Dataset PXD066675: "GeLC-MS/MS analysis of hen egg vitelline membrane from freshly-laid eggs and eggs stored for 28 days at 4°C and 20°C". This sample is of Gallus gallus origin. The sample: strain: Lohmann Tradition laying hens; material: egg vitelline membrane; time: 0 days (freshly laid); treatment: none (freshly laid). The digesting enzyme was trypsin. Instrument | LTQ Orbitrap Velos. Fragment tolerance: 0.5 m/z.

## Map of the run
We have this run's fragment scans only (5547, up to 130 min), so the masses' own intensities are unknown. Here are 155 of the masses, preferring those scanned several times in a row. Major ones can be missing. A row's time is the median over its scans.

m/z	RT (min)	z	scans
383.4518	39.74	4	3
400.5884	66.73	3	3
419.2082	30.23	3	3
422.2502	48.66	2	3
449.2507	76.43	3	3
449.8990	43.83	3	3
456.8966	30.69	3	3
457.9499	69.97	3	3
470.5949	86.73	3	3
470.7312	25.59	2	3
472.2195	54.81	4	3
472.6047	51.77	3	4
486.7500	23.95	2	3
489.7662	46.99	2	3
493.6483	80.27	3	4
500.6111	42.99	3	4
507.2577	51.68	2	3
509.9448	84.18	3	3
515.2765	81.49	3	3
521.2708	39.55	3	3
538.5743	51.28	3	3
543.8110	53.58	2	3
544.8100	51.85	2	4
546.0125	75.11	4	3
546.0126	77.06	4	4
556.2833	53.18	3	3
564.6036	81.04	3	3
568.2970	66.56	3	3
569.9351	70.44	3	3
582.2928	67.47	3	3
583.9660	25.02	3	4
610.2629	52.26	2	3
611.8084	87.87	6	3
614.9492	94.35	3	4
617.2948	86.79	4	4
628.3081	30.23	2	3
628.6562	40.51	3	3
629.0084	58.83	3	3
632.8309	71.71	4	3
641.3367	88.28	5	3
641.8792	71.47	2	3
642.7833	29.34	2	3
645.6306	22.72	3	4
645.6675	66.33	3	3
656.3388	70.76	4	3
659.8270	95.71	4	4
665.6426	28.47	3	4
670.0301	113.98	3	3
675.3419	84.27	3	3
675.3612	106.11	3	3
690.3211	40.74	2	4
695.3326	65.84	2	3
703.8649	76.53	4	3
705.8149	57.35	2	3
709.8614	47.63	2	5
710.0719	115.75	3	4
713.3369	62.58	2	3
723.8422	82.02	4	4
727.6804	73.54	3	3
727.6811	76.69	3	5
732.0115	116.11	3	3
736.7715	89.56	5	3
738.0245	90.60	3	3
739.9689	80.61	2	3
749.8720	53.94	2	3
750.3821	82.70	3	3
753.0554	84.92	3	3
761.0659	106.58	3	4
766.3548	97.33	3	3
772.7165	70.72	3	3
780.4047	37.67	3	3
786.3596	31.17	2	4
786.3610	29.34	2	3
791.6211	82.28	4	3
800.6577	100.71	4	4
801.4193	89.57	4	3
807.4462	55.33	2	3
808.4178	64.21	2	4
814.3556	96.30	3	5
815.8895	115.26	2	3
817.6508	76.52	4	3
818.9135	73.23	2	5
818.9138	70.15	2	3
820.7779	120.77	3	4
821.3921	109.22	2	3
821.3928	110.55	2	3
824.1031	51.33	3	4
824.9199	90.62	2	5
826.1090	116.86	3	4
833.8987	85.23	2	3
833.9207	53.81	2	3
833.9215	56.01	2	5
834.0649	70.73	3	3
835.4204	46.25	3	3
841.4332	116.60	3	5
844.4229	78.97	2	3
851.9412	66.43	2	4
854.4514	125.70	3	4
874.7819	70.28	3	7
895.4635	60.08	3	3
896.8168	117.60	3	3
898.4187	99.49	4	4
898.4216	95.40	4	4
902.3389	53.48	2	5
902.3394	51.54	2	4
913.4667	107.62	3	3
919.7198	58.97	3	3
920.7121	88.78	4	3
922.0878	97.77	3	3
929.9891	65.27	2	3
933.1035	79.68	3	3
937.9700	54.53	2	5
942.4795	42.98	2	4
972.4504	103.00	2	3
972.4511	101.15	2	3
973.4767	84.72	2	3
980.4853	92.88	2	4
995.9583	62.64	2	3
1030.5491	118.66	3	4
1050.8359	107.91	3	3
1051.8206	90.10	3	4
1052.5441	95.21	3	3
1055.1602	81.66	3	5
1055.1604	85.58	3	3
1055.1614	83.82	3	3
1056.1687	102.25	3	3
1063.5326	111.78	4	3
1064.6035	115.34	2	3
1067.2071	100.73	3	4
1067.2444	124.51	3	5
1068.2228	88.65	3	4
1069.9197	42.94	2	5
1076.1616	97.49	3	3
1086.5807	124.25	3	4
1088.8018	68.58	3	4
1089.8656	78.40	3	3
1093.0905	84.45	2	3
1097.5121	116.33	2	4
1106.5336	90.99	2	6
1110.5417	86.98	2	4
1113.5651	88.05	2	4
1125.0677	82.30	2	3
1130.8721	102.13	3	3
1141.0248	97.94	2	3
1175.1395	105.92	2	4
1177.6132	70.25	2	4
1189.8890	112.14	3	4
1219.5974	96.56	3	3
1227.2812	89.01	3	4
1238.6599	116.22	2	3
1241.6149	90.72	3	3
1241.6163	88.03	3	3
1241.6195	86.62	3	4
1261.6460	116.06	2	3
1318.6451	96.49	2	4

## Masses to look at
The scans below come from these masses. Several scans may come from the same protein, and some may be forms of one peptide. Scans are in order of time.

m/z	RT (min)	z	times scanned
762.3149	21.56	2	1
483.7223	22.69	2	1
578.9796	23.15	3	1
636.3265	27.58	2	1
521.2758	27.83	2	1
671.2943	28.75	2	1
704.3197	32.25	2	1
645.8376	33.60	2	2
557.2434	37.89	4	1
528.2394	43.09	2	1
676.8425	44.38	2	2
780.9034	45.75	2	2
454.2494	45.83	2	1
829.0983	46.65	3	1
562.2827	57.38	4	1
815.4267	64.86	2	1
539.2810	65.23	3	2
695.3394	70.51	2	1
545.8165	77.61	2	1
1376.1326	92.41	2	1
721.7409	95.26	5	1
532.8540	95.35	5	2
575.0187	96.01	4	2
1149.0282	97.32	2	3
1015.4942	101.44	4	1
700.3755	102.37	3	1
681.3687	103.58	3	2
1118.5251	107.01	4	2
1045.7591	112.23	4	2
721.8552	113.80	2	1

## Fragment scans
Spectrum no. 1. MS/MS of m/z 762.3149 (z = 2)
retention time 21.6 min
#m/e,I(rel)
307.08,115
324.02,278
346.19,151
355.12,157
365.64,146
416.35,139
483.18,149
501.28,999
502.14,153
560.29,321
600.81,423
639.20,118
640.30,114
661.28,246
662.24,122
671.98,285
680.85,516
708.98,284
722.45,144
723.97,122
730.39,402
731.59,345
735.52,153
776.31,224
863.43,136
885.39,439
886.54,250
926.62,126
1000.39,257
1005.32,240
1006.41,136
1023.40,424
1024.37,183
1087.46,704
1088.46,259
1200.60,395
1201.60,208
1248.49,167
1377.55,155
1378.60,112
Assignment: YC[Carbamidomethyl]LSDHSC[Carbamidomethyl]PGAEK
Match confidence: 0.99
Also possible: none in contention
Source protein: WAP four-disulfide core domain 2 (WFDC2, A0A8V0YTD7)
Assigned peaks: 307.08 -> b2-NH3 | 324.02 -> b2 | 365.64 -> y7-H2O^2 | 483.18 -> y5-H2O | 501.28 -> y5 | 502.14 -> y5+i | 600.81 -> y11^2 | 639.20 -> b5 | 661.28 -> y6 | 662.24 -> y6+i | 671.98 -> y12-H2O^2 | 680.85 -> y12^2 | 776.31 -> b6 | 863.43 -> b7 | 885.39 -> y8 | 886.54 -> y8+i | 1000.39 -> y9 | 1005.32 -> b8-H2O | 1006.41 -> b8-H2O+i | 1023.40 -> b8 | 1024.37 -> b8+i | 1087.46 -> y10 | 1088.46 -> y10+i | 1200.60 -> y11 | 1201.60 -> y11+i | 1248.49 -> b11 | 1377.55 -> b12 | 1378.60 -> b12+i

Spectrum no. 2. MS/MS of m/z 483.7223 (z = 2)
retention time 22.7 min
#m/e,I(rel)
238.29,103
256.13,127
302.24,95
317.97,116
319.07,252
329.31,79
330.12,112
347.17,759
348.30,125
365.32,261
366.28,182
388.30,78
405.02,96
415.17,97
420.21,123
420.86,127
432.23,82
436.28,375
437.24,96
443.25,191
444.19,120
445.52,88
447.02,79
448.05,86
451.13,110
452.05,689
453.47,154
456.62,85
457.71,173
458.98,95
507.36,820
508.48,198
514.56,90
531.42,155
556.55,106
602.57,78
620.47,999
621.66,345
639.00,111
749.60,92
Assignment: C[Carbamidomethyl]E[Carbamidomethyl]LAAAM[Oxidation]K
Match confidence: 0.45
Also possible: [Carbamidomethyl]-C[Carbamidomethyl]ELAAAM[Oxidation]K, probability 0.45
Source protein: Lysozyme C (LYZ, P00698)
Assigned peaks for the first candidate: 329.31 -> b2-H2O | 347.17 -> b2 | 365.32 -> y3 | 432.23 -> a3 | 436.28 -> y4 | 437.24 -> y4+i | 507.36 -> y5 | 508.48 -> y5+i | 531.42 -> b4 | 620.47 -> y6 | 621.66 -> y6+i

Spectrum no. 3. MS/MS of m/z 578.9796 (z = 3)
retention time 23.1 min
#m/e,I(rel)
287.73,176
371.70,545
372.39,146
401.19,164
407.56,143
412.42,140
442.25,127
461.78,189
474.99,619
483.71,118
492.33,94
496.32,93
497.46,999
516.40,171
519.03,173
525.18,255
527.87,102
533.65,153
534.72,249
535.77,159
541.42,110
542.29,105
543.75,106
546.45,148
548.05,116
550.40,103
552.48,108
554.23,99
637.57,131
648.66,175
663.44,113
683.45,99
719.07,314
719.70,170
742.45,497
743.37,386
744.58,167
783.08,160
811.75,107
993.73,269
Assignment: LGQAARPEVAPAPSTGGR
Match confidence: 0.90
Also possible: none in contention
Source protein: Ovocleidin-116 (F1NSM7)
Assigned peaks: 287.73 -> y6^2 | 371.70 -> y8^2 | 407.56 -> y9^2 | 412.42 -> b8^2 | 461.78 -> b9^2 | 497.46 -> b10^2 | 541.42 -> y17^3 | 683.45 -> y14^2 | 719.07 -> y15^2 | 742.45 -> y8 | 783.08 -> y16^2 | 811.75 -> y17^2 | 993.73 -> b10

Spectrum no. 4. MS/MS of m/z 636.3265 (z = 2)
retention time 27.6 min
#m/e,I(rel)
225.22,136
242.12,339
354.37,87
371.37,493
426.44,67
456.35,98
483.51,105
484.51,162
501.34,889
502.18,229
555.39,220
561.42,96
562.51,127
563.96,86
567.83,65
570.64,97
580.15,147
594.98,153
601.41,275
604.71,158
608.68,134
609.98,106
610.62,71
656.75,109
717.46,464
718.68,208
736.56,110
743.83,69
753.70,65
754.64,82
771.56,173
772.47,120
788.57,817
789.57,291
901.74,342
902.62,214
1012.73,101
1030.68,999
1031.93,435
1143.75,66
Assignment: IQEIATDPGAEK
Match confidence: 0.99
Also possible: none in contention
Source protein: Mucin-5B (MUC5B, Q98UI9)
Assigned peaks: 225.22 -> b2-NH3 | 242.12 -> b2 | 354.37 -> b3-NH3 | 371.37 -> b3 | 456.35 -> a4 | 483.51 -> y5-H2O | 484.51 -> b4 | 501.34 -> y5 | 502.18 -> y5+i | 555.39 -> b5 | 580.15 -> y11^2 | 656.75 -> b6 | 717.46 -> y7 | 753.70 -> b7-H2O | 754.64 -> b7-NH3 | 771.56 -> b7 | 788.57 -> y8 | 789.57 -> y8+i | 901.74 -> y9 | 902.62 -> y9+i | 1012.73 -> y10-H2O | 1030.68 -> y10

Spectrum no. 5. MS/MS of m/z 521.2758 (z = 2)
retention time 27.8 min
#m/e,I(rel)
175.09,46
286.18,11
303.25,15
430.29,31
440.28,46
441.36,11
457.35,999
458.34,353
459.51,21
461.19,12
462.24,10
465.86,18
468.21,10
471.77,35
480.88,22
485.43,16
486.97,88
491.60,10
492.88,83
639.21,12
Assignment: DAAAAGGAKPGR
Match confidence: 0.50
Also possible: none in contention
Source protein: GTP-binding protein 8 (GTPBP8, A0A8V0XM63), if the peptide is right
Assigned peaks: 175.09 -> y1 | 457.35 -> y4 or b6

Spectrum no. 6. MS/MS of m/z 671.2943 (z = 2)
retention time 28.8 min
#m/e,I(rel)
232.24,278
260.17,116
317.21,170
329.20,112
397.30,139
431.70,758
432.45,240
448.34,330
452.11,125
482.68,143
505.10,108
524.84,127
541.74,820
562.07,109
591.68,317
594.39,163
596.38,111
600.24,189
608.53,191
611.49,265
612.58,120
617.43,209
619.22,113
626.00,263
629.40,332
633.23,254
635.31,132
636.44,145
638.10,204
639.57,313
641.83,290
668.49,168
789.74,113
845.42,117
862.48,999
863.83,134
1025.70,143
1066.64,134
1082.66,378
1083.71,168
Assignment: C[Carbamidomethyl]VGYH[Carbamidomethyl]GYC[Carbamidomethyl]IR
Match confidence: 0.70
Also possible: none in contention
Source protein: Gallinacin-11 (GAL11, Q6IV20), if the peptide is right
Assigned peaks: 232.24 -> a2 | 260.17 -> b2 | 317.21 -> b3 | 431.70 -> y6^2 | 448.34 -> y3 | 541.74 -> y8^2 | 591.68 -> y9^2 | 594.39 -> y4-NH3 | 611.49 -> y4 | 612.58 -> y4+i | 668.49 -> y5 | 862.48 -> y6 | 1025.70 -> y7 | 1082.66 -> y8 | 1083.71 -> y8+i

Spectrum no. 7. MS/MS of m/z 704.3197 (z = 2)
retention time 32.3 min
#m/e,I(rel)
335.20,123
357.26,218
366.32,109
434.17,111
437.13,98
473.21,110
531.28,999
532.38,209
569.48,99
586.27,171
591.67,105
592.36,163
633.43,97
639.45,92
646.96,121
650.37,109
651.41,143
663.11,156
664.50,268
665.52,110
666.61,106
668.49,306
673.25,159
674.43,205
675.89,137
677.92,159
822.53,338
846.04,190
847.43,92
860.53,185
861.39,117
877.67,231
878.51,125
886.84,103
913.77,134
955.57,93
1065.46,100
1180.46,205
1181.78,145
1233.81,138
Assignment: NIDNEQYPVC[Carbamidomethyl]R
Match confidence: 0.99
Also possible: none in contention
Source protein: Spondin-1 (SPON1, Q9W770)
Assigned peaks: 335.20 -> y2 | 434.17 -> y3 | 531.28 -> y4 | 532.38 -> y4+i | 586.27 -> b5 | 822.53 -> y6 | 860.53 -> b7-NH3 | 861.39 -> b7-NH3+i | 1065.46 -> y8 | 1180.46 -> y9

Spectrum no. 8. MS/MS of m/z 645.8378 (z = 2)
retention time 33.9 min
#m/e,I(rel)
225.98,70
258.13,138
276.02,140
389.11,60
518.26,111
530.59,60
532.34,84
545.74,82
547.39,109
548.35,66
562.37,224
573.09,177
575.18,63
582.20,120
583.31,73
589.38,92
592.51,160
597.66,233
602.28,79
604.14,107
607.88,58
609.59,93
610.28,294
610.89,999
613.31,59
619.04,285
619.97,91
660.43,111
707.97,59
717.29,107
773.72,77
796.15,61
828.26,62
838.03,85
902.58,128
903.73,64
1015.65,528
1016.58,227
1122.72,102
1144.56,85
Assignment: PAGYEILRDEK
Match confidence: 0.99
Also possible: none in contention
Source protein: Zona pellucida glycoprotein 1 (ZP1, A0A8V0Z7G6)
Assigned peaks: 258.13 -> y2-H2O | 389.11 -> b4 | 518.26 -> b5 | 547.39 -> y4 | 573.09 -> b10^2 | 597.66 -> y10^2 | 613.31 -> b6-H2O | 660.43 -> y5 | 902.58 -> y7 | 903.73 -> y7+i | 1015.65 -> b9 | 1016.58 -> b9+i | 1122.72 -> y9 | 1144.56 -> b10

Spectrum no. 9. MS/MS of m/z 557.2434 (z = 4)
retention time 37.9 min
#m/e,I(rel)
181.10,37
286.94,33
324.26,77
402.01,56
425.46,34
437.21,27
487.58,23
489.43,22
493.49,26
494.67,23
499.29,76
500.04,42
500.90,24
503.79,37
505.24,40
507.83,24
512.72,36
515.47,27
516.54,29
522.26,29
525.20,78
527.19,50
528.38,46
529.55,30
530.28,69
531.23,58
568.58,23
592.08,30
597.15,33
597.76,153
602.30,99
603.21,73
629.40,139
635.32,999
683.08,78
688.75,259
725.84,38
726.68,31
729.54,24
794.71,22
Assignment: YC[Carbamidomethyl]LSDHSC[Carbamidomethyl]PGAEKC[Carbamidomethyl]C[Carbamidomethyl]LLR
Match confidence: 0.99
Also possible: none in contention
Source protein: WAP four-disulfide core domain 2 (WFDC2, A0A8V0YTD7)
Assigned peaks: 437.21 -> b3 | 597.76 -> y15^3 | 602.30 -> y10^2 | 629.40 -> y16-H2O^3 or y16-NH3^3 | 635.32 -> y16^3 | 725.84 -> y12^2

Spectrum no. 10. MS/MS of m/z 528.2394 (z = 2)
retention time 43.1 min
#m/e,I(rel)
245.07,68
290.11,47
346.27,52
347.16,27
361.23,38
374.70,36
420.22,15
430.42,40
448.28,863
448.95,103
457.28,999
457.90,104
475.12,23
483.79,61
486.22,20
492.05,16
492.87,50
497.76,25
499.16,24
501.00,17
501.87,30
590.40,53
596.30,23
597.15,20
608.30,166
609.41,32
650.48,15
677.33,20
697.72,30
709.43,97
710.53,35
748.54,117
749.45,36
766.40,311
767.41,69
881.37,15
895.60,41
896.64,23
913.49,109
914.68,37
Assignment: no peptide assigned

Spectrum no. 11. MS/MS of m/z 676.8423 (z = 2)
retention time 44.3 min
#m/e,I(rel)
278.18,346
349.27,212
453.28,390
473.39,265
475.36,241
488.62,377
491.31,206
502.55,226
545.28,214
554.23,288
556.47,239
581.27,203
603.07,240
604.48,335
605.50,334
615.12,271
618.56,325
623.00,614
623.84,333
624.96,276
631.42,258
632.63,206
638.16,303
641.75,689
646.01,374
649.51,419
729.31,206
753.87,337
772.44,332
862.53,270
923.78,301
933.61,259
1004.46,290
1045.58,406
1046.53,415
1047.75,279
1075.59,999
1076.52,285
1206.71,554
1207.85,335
Assignment: VFGRC[Carbamidomethyl]ELAAAMK
Match confidence: 0.98
Also possible: none in contention
Source protein: Lysozyme C (LYZ, P00698)
Assigned peaks: 278.18 -> y2 | 349.27 -> y3 | 473.39 -> y5-H2O | 491.31 -> y5 | 554.23 -> y10^2 | 604.48 -> y6 | 862.53 -> b7 | 933.61 -> b8 | 1004.46 -> b9 | 1075.59 -> b10 | 1076.52 -> b10+i | 1206.71 -> b11 | 1207.85 -> b11+i

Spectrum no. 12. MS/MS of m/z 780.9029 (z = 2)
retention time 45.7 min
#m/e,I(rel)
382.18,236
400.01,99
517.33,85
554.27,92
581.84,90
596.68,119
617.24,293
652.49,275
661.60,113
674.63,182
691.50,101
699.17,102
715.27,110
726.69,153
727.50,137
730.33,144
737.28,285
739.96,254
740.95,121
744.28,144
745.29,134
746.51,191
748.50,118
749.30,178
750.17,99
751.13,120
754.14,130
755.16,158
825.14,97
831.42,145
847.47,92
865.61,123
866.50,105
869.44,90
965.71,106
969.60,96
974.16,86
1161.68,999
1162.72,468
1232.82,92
Assignment: SPGSAPVTVIYNNNK
Match confidence: 0.90
Also possible: none in contention
Source protein: Ig-like domain-containing protein (A0A8V1A3D7)
Assigned peaks: 382.18 -> b5-H2O | 617.24 -> y11^2 | 652.49 -> y5 | 748.50 -> y6-NH3 | 965.71 -> y8 | 1161.68 -> y10 | 1162.72 -> y10+i | 1232.82 -> y11

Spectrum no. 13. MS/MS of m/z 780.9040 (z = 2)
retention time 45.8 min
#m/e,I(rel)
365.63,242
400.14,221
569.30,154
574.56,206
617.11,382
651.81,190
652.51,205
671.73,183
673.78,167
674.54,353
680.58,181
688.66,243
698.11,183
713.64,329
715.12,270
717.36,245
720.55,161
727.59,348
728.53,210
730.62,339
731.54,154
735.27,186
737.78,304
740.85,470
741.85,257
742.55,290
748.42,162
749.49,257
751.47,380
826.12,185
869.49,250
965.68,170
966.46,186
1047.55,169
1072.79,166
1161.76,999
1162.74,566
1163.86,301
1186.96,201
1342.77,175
Same precursor as scan 12 and at about the same time. Shared peaks include that scan's y5, y8, y10 and y11^2.
Assignment: SPGSAPVTVIYNNNK
Match confidence: 0.98
Also possible: none in contention
Source protein: Ig-like domain-containing protein (A0A8V1A3D7)
Assigned peaks: 400.14 -> b5 | 617.11 -> y11^2 | 652.51 -> y5 | 737.78 -> y14^2 | 748.42 -> y6-NH3 | 965.68 -> y8 | 1072.79 -> b11 | 1161.76 -> y10 | 1162.74 -> y10+i | 1186.96 -> b12

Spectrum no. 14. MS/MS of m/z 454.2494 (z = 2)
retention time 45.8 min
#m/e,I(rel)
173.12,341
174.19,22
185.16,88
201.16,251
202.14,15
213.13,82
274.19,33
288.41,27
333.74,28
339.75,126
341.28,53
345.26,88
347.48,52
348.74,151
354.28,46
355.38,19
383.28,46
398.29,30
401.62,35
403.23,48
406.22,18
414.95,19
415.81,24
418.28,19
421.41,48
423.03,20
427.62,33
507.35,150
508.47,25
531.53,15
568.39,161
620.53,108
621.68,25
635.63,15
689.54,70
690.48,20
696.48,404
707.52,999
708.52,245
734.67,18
Assignment: SLSIC[Carbamidomethyl]SLK
Match confidence: 0.70
Also possible: none in contention
Source protein: Mucin-5B (MUC5B, Q98UI9), if the peptide is right
Assigned peaks: 173.12 -> a2 | 201.16 -> b2 | 288.41 -> b3 | 347.48 -> y3 | 354.28 -> y6^2 | 383.28 -> b4-H2O | 507.35 -> y4 | 508.47 -> y4+i | 620.53 -> y5 | 621.68 -> y5+i | 689.54 -> y6-H2O | 707.52 -> y6 | 708.52 -> y6+i

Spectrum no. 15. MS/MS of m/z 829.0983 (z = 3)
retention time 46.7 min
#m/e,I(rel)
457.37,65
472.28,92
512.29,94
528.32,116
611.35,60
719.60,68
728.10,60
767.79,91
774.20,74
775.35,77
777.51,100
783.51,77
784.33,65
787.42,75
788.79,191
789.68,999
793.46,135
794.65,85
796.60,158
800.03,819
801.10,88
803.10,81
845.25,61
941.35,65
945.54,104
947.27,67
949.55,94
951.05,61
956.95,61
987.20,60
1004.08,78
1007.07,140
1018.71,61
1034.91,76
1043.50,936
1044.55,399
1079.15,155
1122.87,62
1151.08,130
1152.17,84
Assignment: SPGSAPVTVIYNNNKRP[Oxidation]SDIPSR
Match confidence: 0.35
Also possible: none in contention
Source protein: Ig-like domain-containing protein (A0A8V1A3D7), if the peptide is right
Assigned peaks: 472.28 -> y4 | 767.79 -> y21^3 | 787.42 -> y7 | 788.79 -> y13^2 | 796.60 -> b9 | 800.03 -> y22^3 | 945.54 -> y16^2 | 1043.50 -> y18^2 | 1079.15 -> y19^2 | 1122.87 -> y20^2 | 1151.08 -> y21^2

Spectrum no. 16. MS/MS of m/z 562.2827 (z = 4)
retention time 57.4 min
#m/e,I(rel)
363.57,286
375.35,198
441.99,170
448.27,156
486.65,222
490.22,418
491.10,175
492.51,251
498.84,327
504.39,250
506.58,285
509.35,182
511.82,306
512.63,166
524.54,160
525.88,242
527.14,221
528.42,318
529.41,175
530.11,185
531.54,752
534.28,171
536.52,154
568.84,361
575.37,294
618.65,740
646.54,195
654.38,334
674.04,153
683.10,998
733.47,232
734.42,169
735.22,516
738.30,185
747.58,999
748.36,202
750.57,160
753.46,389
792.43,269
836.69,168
Assignment: KFYTGGVEEVNFKTAAEEAR
Match confidence: 0.99
Also possible: none in contention
Source protein: Ovalbumin-related protein Y (SERPINB14B, P01014)
Assigned peaks: 375.35 -> y3 | 441.99 -> b8^2 | 498.84 -> y13^3 | 504.39 -> y4 | 506.58 -> b9^2 | 568.84 -> y10^2 | 575.37 -> y5 | 618.65 -> y11^2 | 646.54 -> y6 | 654.38 -> b6 | 683.10 -> y12^2 | 747.58 -> y7 or y13^2 | 750.57 -> b13^2 | 753.46 -> b7 | 836.69 -> b15^2

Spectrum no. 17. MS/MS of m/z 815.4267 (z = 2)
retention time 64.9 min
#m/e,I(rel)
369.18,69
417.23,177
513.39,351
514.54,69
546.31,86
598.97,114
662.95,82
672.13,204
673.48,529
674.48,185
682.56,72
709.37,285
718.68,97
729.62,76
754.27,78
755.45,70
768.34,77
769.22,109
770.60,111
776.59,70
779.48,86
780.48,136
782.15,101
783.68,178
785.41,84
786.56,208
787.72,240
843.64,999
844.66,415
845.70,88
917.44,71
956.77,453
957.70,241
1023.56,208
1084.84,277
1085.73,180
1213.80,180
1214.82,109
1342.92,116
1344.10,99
Assignment: C[Propionamide]LEEQLGLC[Carbamidomethyl]PLKR
Match confidence: 0.75
Also possible: none in contention
Source protein: Gallinacin-11 (GAL11, Q6IV20), if the peptide is right
Assigned peaks: 417.23 -> b3 | 513.39 -> y4 | 514.54 -> y4+i | 546.31 -> b4 | 672.13 -> y11^2 | 673.48 -> y5 | 770.60 -> b6-NH3 | 786.56 -> y6 | 787.72 -> b6 | 843.64 -> y7 | 956.77 -> y8 | 1084.84 -> y9 | 1085.73 -> y9+i | 1213.80 -> y10 | 1342.92 -> y11 | 1344.10 -> y11+i

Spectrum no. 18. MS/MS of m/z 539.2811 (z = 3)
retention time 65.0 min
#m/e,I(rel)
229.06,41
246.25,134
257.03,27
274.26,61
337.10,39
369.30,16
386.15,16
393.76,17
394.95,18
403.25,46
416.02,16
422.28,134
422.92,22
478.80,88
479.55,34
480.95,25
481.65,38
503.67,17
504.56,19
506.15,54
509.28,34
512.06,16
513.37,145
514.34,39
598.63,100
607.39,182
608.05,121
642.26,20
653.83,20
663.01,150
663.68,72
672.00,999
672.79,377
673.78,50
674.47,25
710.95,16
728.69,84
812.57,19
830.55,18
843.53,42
Assignment: C[Carbamidomethyl]LEEQLGLC[Carbamidomethyl]PLKR
Match confidence: 0.99
Also possible: none in contention
Source protein: Gallinacin-11 (GAL11, Q6IV20)
Assigned peaks: 246.25 -> a2 | 274.26 -> b2 | 403.25 -> b3 | 422.28 -> y7^2 | 478.80 -> y8^2 | 513.37 -> y4 | 598.63 -> y10-H2O^2 | 607.39 -> y10^2 | 663.01 -> y11-H2O^2 | 672.00 -> y11^2 | 728.69 -> y12^2 | 843.53 -> y7

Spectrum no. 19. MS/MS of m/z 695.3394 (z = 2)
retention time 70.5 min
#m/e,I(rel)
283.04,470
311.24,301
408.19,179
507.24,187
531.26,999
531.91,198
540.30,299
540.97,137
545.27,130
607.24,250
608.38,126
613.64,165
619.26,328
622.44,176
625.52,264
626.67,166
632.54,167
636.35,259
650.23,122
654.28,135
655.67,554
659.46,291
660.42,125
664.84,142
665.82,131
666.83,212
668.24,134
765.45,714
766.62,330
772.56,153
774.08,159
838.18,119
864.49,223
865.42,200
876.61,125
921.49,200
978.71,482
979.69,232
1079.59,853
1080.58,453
Assignment: FYTGGVEEVNFK
Match confidence: 0.99
Also possible: none in contention
Source protein: Ovalbumin-related protein Y (SERPINB14B, P01014)
Assigned peaks: 283.04 -> a2 | 311.24 -> b2 | 408.19 -> y3 | 507.24 -> y4 | 540.30 -> y10^2 | 607.24 -> b6-H2O | 608.38 -> b6-H2O+i | 636.35 -> y5 | 765.45 -> y6 | 766.62 -> y6+i | 864.49 -> y7 | 921.49 -> y8 | 978.71 -> y9 | 979.69 -> y9+i | 1079.59 -> y10 | 1080.58 -> y10+i

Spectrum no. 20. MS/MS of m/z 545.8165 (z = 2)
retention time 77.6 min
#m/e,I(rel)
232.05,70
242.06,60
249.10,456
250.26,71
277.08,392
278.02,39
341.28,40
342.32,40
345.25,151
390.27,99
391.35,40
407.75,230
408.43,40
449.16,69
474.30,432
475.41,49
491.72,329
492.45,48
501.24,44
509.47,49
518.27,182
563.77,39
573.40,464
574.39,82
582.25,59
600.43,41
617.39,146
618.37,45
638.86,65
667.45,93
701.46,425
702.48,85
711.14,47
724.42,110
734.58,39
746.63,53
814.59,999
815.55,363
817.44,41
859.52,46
Assignment: YILQVEIGR
Match confidence: 0.99
Also possible: none in contention
Source protein: Cystatin (P01038)
Assigned peaks: 232.05 -> y2 | 249.10 -> a2 | 277.08 -> b2 | 345.25 -> y3 | 390.27 -> b3 | 407.75 -> y7^2 | 474.30 -> y4 | 475.41 -> y4+i | 501.24 -> b4-NH3 | 518.27 -> b4 | 573.40 -> y5 | 574.39 -> y5+i | 600.43 -> b5-NH3 | 617.39 -> b5 | 618.37 -> b5+i | 701.46 -> y6 | 702.48 -> y6+i | 814.59 -> y7 | 815.55 -> y7+i | 859.52 -> b7

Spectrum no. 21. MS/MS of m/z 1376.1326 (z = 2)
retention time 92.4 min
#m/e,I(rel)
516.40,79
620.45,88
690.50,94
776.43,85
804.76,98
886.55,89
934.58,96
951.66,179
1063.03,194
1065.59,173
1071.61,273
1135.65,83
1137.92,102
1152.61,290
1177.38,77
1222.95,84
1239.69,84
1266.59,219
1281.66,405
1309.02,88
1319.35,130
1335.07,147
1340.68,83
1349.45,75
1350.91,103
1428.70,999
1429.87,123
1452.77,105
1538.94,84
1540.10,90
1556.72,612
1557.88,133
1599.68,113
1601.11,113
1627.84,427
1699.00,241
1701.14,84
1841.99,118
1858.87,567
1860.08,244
Assignment: GYSLGNW[Oxidation]VC[Carbamidomethyl]AAKFESNFNTQATNR
Match confidence: 0.70
Also possible: none in contention
Source protein: Lysozyme C (LYZ, P00698), if the peptide is right
Assigned peaks: 690.50 -> y6 | 776.43 -> b7-H2O | 934.58 -> y8-NH3 | 951.66 -> y8 | 1065.59 -> y9 | 1071.61 -> y18-H2O^2 | 1135.65 -> y10-NH3 | 1152.61 -> y10 | 1177.38 -> b11-H2O | 1281.66 -> y11 | 1428.70 -> y12 | 1429.87 -> y12+i | 1452.77 -> b13-H2O | 1556.72 -> y13 | 1557.88 -> y13+i | 1599.68 -> b14 | 1627.84 -> y14 | 1699.00 -> y15 | 1858.87 -> y16

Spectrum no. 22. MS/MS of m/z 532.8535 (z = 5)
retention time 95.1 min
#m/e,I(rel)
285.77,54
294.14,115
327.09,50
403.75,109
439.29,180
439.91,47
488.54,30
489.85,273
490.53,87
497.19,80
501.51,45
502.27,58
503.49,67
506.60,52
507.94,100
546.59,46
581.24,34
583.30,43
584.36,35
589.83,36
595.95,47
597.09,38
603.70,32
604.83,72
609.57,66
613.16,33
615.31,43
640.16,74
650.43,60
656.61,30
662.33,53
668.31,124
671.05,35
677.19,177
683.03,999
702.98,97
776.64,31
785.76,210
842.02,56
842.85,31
Assignment: NLC[Carbamidomethyl]NIPC[Carbamidomethyl]SALLSSDITASVNC[Carbamidomethyl]AKK and an aluminium ion in place of three protons (+23.958 Da), position not fixed by the fragments
Match confidence: 0.40
Also possible: none in contention
Source protein: Lysozyme C (LYZ, P00698), if the peptide is right
Assigned peaks: 403.75 -> y7^2 | 439.29 -> y8^2 | 489.85 -> y9^2 | 502.27 -> b4 | 615.31 -> b5 | 683.03 -> y19^3 | 702.98 -> y13^2 | 785.76 -> b14^2 | 842.02 -> b15^2

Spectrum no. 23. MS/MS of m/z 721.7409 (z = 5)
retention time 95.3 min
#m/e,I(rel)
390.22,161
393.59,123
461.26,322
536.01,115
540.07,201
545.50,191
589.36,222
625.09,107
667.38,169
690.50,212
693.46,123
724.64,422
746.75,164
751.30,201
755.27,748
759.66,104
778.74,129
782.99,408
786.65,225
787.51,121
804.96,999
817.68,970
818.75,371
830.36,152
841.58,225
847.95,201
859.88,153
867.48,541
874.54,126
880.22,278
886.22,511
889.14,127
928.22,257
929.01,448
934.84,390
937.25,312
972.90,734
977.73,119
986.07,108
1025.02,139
Assignment: HGLDNYRGYSLGNWVC[Propionamide]AAKFESNFNTQATNR
Match confidence: 0.35
Also possible: none in contention
Source protein: Lysozyme C (LYZ, P00698), if the peptide is right
Assigned peaks: 390.22 -> y3 | 461.26 -> y4 | 589.36 -> y5 | 667.38 -> b12^2 | 690.50 -> y6 | 724.64 -> b13^2 | 817.68 -> b14^2 | 934.84 -> b24^3 | 937.25 -> y16^2 | 972.90 -> b25^3 | 1025.02 -> b18^2

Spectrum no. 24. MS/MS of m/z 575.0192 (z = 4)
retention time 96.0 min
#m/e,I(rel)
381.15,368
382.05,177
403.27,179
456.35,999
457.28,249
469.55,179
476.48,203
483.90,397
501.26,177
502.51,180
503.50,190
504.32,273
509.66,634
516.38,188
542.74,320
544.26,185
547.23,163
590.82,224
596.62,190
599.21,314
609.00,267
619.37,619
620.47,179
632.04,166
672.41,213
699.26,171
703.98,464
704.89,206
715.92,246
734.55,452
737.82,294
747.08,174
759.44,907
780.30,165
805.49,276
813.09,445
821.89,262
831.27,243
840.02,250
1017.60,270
Assignment: IATDESYSSYYPDADYPLVK
Match confidence: 0.90
Also possible: none in contention
Source protein: Zona pellucida glycoprotein 1 (ZP1, A0A8V0Z7G6)
Assigned peaks: 403.27 -> y7^2 | 456.35 -> y4 | 457.28 -> y4+i | 590.82 -> y10^2 | 619.37 -> y5 | 620.47 -> y5+i | 632.04 -> b11-H2O^2 | 672.41 -> y11^2 | 715.92 -> y12^2 | 734.55 -> y6 | 737.82 -> b13-H2O^2 | 747.08 -> b13^2 | 759.44 -> y13^2 | 780.30 -> b7 | 805.49 -> y7 | 840.02 -> b15^2 | 1017.60 -> y9

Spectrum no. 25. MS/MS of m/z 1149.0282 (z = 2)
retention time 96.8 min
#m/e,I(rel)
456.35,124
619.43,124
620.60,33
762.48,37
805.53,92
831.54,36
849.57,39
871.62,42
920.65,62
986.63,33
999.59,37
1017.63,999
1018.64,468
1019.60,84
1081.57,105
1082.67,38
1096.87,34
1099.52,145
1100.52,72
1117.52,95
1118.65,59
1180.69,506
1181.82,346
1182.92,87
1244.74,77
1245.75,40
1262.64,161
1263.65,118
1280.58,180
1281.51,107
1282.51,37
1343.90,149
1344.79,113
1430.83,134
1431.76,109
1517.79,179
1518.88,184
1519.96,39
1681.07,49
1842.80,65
Same neutral mass as scan 24, at another charge. Recurring here: that scan's y4, y5, y7 and y9.
Assignment: IATDESYSSYYPDADYPLVK
Match confidence: 0.99
Also possible: none in contention
Source protein: Zona pellucida glycoprotein 1 (ZP1, A0A8V0Z7G6)
Assigned peaks: 456.35 -> y4 | 619.43 -> y5 | 620.60 -> y5+i | 762.48 -> b7-H2O | 805.53 -> y7 | 849.57 -> b8-H2O | 920.65 -> y8 | 999.59 -> y9-H2O | 1017.63 -> y9 | 1018.64 -> y9+i | 1099.52 -> b10-H2O | 1117.52 -> b10 | 1118.65 -> b10+i | 1180.69 -> y10 | 1181.82 -> y10+i | 1262.64 -> b11-H2O | 1263.65 -> b11-H2O+i | 1280.58 -> b11 | 1281.51 -> b11+i | 1343.90 -> y11 | 1344.79 -> y11+i | 1430.83 -> y12 | 1431.76 -> y12+i | 1517.79 -> y13 | 1518.88 -> y13+i

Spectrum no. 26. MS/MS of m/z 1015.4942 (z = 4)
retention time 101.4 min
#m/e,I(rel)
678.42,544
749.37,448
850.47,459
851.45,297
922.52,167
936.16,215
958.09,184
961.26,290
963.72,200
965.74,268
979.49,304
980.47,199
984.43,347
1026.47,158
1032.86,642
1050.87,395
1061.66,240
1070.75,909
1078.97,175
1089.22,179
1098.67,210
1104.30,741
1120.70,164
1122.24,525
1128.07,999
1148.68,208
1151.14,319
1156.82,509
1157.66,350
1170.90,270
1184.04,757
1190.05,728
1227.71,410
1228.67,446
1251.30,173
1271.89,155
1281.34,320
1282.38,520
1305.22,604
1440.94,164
Assignment: no peptide assigned

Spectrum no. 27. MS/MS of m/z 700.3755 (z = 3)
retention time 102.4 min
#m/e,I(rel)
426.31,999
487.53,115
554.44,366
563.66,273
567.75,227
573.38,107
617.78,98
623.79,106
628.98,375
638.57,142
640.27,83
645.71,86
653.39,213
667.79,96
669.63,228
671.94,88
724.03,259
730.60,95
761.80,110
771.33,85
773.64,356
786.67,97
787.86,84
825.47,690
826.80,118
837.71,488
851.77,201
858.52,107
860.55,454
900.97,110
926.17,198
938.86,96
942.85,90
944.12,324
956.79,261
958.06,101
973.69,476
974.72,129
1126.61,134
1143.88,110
Assignment: LVYENQLISTID[Carbamidomethyl]VQPGPR
Match confidence: 0.40
Also possible: none in contention
Source protein: Zona pellucida glycoprotein 1 (ZP1, A0A8V0Z7G6), if the peptide is right
Assigned peaks: 426.31 -> y4 | 554.44 -> y5 | 628.98 -> b11-H2O^2 | 653.39 -> y6 | 724.03 -> b12^2 | 773.64 -> b13^2 | 825.47 -> y7 | 837.71 -> b14^2 | 860.55 -> b7 | 944.12 -> y16^2 | 973.69 -> b8 | 974.72 -> b8+i | 1126.61 -> y10

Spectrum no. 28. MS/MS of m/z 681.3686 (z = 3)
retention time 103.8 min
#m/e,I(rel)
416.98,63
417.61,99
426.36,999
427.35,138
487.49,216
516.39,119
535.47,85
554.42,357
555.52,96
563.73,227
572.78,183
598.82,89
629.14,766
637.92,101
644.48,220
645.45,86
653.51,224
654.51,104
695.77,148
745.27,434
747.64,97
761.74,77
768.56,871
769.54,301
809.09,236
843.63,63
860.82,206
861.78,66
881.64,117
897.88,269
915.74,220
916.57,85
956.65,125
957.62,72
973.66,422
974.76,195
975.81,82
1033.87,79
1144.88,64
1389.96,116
Assignment: LVYENQLISTIDVQPGPR
Match confidence: 0.99
Also possible: none in contention
Source protein: Zona pellucida glycoprotein 1 (ZP1, A0A8V0Z7G6)
Assigned peaks: 426.36 -> y4 | 427.35 -> y4+i | 487.49 -> b8^2 or b4-H2O | 535.47 -> y10^2 | 554.42 -> y5 | 555.52 -> y5+i | 629.14 -> b11-H2O^2 | 637.92 -> b11^2 | 653.51 -> y6 | 654.51 -> y6+i | 695.77 -> b12^2 | 745.27 -> b13^2 | 747.64 -> b6 | 768.56 -> y7 | 809.09 -> b14^2 | 843.63 -> b7-NH3 | 881.64 -> y8 | 915.74 -> y16^2 | 973.66 -> b8 | 974.76 -> b8+i | 1389.96 -> b12

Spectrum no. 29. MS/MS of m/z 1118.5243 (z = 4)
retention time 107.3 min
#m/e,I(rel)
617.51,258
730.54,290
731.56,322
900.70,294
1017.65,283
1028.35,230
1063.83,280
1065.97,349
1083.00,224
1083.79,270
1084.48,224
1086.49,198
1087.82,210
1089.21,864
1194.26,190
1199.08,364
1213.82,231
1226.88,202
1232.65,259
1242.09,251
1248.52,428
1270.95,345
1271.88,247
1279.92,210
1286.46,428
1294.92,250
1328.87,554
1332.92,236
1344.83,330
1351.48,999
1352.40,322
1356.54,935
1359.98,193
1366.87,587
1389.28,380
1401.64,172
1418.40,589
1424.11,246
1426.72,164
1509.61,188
Assignment: GYSLGNWVC[Carbamidomethyl]AAKFESNFNTQATNRNTDGSTDYGILQINSR as its M+1 isotope
Match confidence: 0.30
Also possible: GYSLGNWVC[Carbamidomethyl]AAKFESNFNTQATNRN[Deamidated]TDGSTDYGILQINSR, probability 0.05; GYSLGNWVC[Carbamidomethyl]AAKFESNFNTQATN[Deamidated]RNTDGSTDYGILQINSR, probability 0.05
Source protein: Lysozyme C (LYZ, P00698), if the peptide is right
Assigned peaks for the first candidate: 617.51 -> y5 | 730.54 -> y6 | 900.70 -> y8 | 1063.83 -> y9 | 1279.92 -> y11 | 1366.87 -> y12

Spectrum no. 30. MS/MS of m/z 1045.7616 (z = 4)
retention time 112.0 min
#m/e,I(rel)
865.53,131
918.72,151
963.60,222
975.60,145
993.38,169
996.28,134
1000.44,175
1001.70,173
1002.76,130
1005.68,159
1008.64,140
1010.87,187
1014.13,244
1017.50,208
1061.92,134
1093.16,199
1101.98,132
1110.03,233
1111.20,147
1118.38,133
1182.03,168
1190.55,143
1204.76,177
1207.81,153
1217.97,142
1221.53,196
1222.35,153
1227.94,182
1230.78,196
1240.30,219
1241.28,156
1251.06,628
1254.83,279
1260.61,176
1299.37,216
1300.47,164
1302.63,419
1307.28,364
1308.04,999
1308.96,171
Assignment: unidentified

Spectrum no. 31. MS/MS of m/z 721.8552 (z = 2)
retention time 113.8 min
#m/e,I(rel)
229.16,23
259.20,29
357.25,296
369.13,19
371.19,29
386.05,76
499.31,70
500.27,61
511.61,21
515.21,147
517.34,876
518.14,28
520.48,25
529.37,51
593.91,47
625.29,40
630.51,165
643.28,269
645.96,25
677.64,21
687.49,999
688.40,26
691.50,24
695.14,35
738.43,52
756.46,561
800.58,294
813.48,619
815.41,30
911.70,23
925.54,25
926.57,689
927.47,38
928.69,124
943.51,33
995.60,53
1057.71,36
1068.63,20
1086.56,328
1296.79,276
Assignment: C[Pyro-carbamidomethyl]LEEQLGLC[Carbamidomethyl]PLK
Match confidence: 0.75
Also possible: none in contention
Source protein: Gallinacin-11 (GAL11, Q6IV20), if the peptide is right
Assigned peaks: 229.16 -> a2 | 357.25 -> y3 | 369.13 -> b3-NH3 | 499.31 -> y4-H2O | 515.21 -> b4 | 517.34 -> y4 | 518.14 -> y4+i | 520.48 -> y9-H2O^2 | 529.37 -> y9^2 | 593.91 -> y10^2 | 625.29 -> b5-H2O | 630.51 -> y5 | 643.28 -> b5 | 687.49 -> y6 | 688.40 -> y6+i | 738.43 -> b6-H2O | 756.46 -> b6 | 800.58 -> y7 | 813.48 -> b7 | 911.70 -> y8-NH3 | 926.57 -> b8 | 927.47 -> b8+i | 928.69 -> y8 | 1057.71 -> y9 | 1068.63 -> b9-H2O | 1086.56 -> b9 | 1296.79 -> b11

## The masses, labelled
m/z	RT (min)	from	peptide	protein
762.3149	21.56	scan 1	YC[Carbamidomethyl]LSDHSC[Carbamidomethyl]PGAEK	WFDC2
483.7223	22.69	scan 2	C[Carbamidomethyl]E[Carbamidomethyl]LAAAM[Oxidation]K (site uncertain)	LYZ
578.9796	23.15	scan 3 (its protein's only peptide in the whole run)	LGQAARPEVAPAPSTGGR	Ovocleidin-116 (F1NSM7) (rests on one peptide)
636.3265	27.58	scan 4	IQEIATDPGAEK	MUC5B
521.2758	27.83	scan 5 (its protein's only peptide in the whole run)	DAAAAGGAKPGR (uncertain)	GTPBP8, if the peptide is right (rests on one peptide)
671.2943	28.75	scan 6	C[Carbamidomethyl]VGYH[Carbamidomethyl]GYC[Carbamidomethyl]IR (uncertain)	GAL11, if the peptide is right
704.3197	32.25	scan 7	NIDNEQYPVC[Carbamidomethyl]R	SPON1
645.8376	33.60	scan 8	PAGYEILRDEK	ZP1
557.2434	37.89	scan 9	YC[Carbamidomethyl]LSDHSC[Carbamidomethyl]PGAEKC[Carbamidomethyl]C[Carbamidomethyl]LLR	WFDC2
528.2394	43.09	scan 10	no label	-
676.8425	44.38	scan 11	VFGRC[Carbamidomethyl]ELAAAMK	LYZ
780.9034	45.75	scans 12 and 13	SPGSAPVTVIYNNNK	Ig-like domain-containing protein (A0A8V1A3D7)
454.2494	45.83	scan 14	SLSIC[Carbamidomethyl]SLK (uncertain)	MUC5B, if the peptide is right
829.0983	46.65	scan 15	SPGSAPVTVIYNNNKRP[Oxidation]SDIPSR (only a guess)	Ig-like domain-containing protein (A0A8V1A3D7), if the peptide is right
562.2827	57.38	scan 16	KFYTGGVEEVNFKTAAEEAR	SERPINB14B
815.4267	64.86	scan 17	C[Propionamide]LEEQLGLC[Carbamidomethyl]PLKR (uncertain)	GAL11, if the peptide is right
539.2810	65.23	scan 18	C[Carbamidomethyl]LEEQLGLC[Carbamidomethyl]PLKR	GAL11
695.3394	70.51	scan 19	FYTGGVEEVNFK	SERPINB14B
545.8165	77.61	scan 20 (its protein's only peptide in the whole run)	YILQVEIGR	Cystatin (P01038) (rests on one peptide)
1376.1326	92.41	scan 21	GYSLGNW[Oxidation]VC[Carbamidomethyl]AAKFESNFNTQATNR (uncertain)	LYZ, if the peptide is right
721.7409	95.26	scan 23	HGLDNYRGYSLGNWVC[Propionamide]AAKFESNFNTQATNR (only a guess)	LYZ, if the peptide is right
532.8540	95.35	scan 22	NLC[Carbamidomethyl]NIPC[Carbamidomethyl]SALLSSDITASVNC[Carbamidomethyl]AKK, carrying an aluminium ion in place of three protons (+23.958 Da) at an undetermined site (only a guess)	LYZ, if the peptide is right
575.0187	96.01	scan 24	IATDESYSSYYPDADYPLVK	ZP1
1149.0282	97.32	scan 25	IATDESYSSYYPDADYPLVK	ZP1
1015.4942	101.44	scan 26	no label	-
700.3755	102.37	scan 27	LVYENQLISTID[Carbamidomethyl]VQPGPR (only a guess)	ZP1, if the peptide is right
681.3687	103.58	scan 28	LVYENQLISTIDVQPGPR	ZP1
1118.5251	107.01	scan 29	GYSLGNWVC[Carbamidomethyl]AAKFESNFNTQATNRNTDGSTDYGILQINSR as its M+1 isotope (only a guess)	LYZ, if the peptide is right
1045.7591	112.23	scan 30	no label	-
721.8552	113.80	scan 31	C[Pyro-carbamidomethyl]LEEQLGLC[Carbamidomethyl]PLK (uncertain)	GAL11, if the peptide is right

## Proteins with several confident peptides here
- Scans 1 and 9: 2 peptides of WAP four-disulfide core domain 2 (WFDC2, A0A8V0YTD7). These scans cover residues 76-93 of its 282 residues.
- Scans 2 and 11: 2 peptides of Lysozyme C (LYZ, P00698). These scans cover residues 20-31 of its 147 residues. Scans 21, 22, 23 and 29 may belong here too.
- Scans 8, 24, 25 and 28: 3 peptides of Zona pellucida glycoprotein 1 (ZP1, A0A8V0Z7G6). These scans cover residues 170-180, 755-772 and 822-841 of its 1100 residues. Scan 27 may belong here too.
- Scans 16 and 19: 2 peptides of Ovalbumin-related protein Y (SERPINB14B, P01014). These scans cover residues 124-143 of its 388 residues.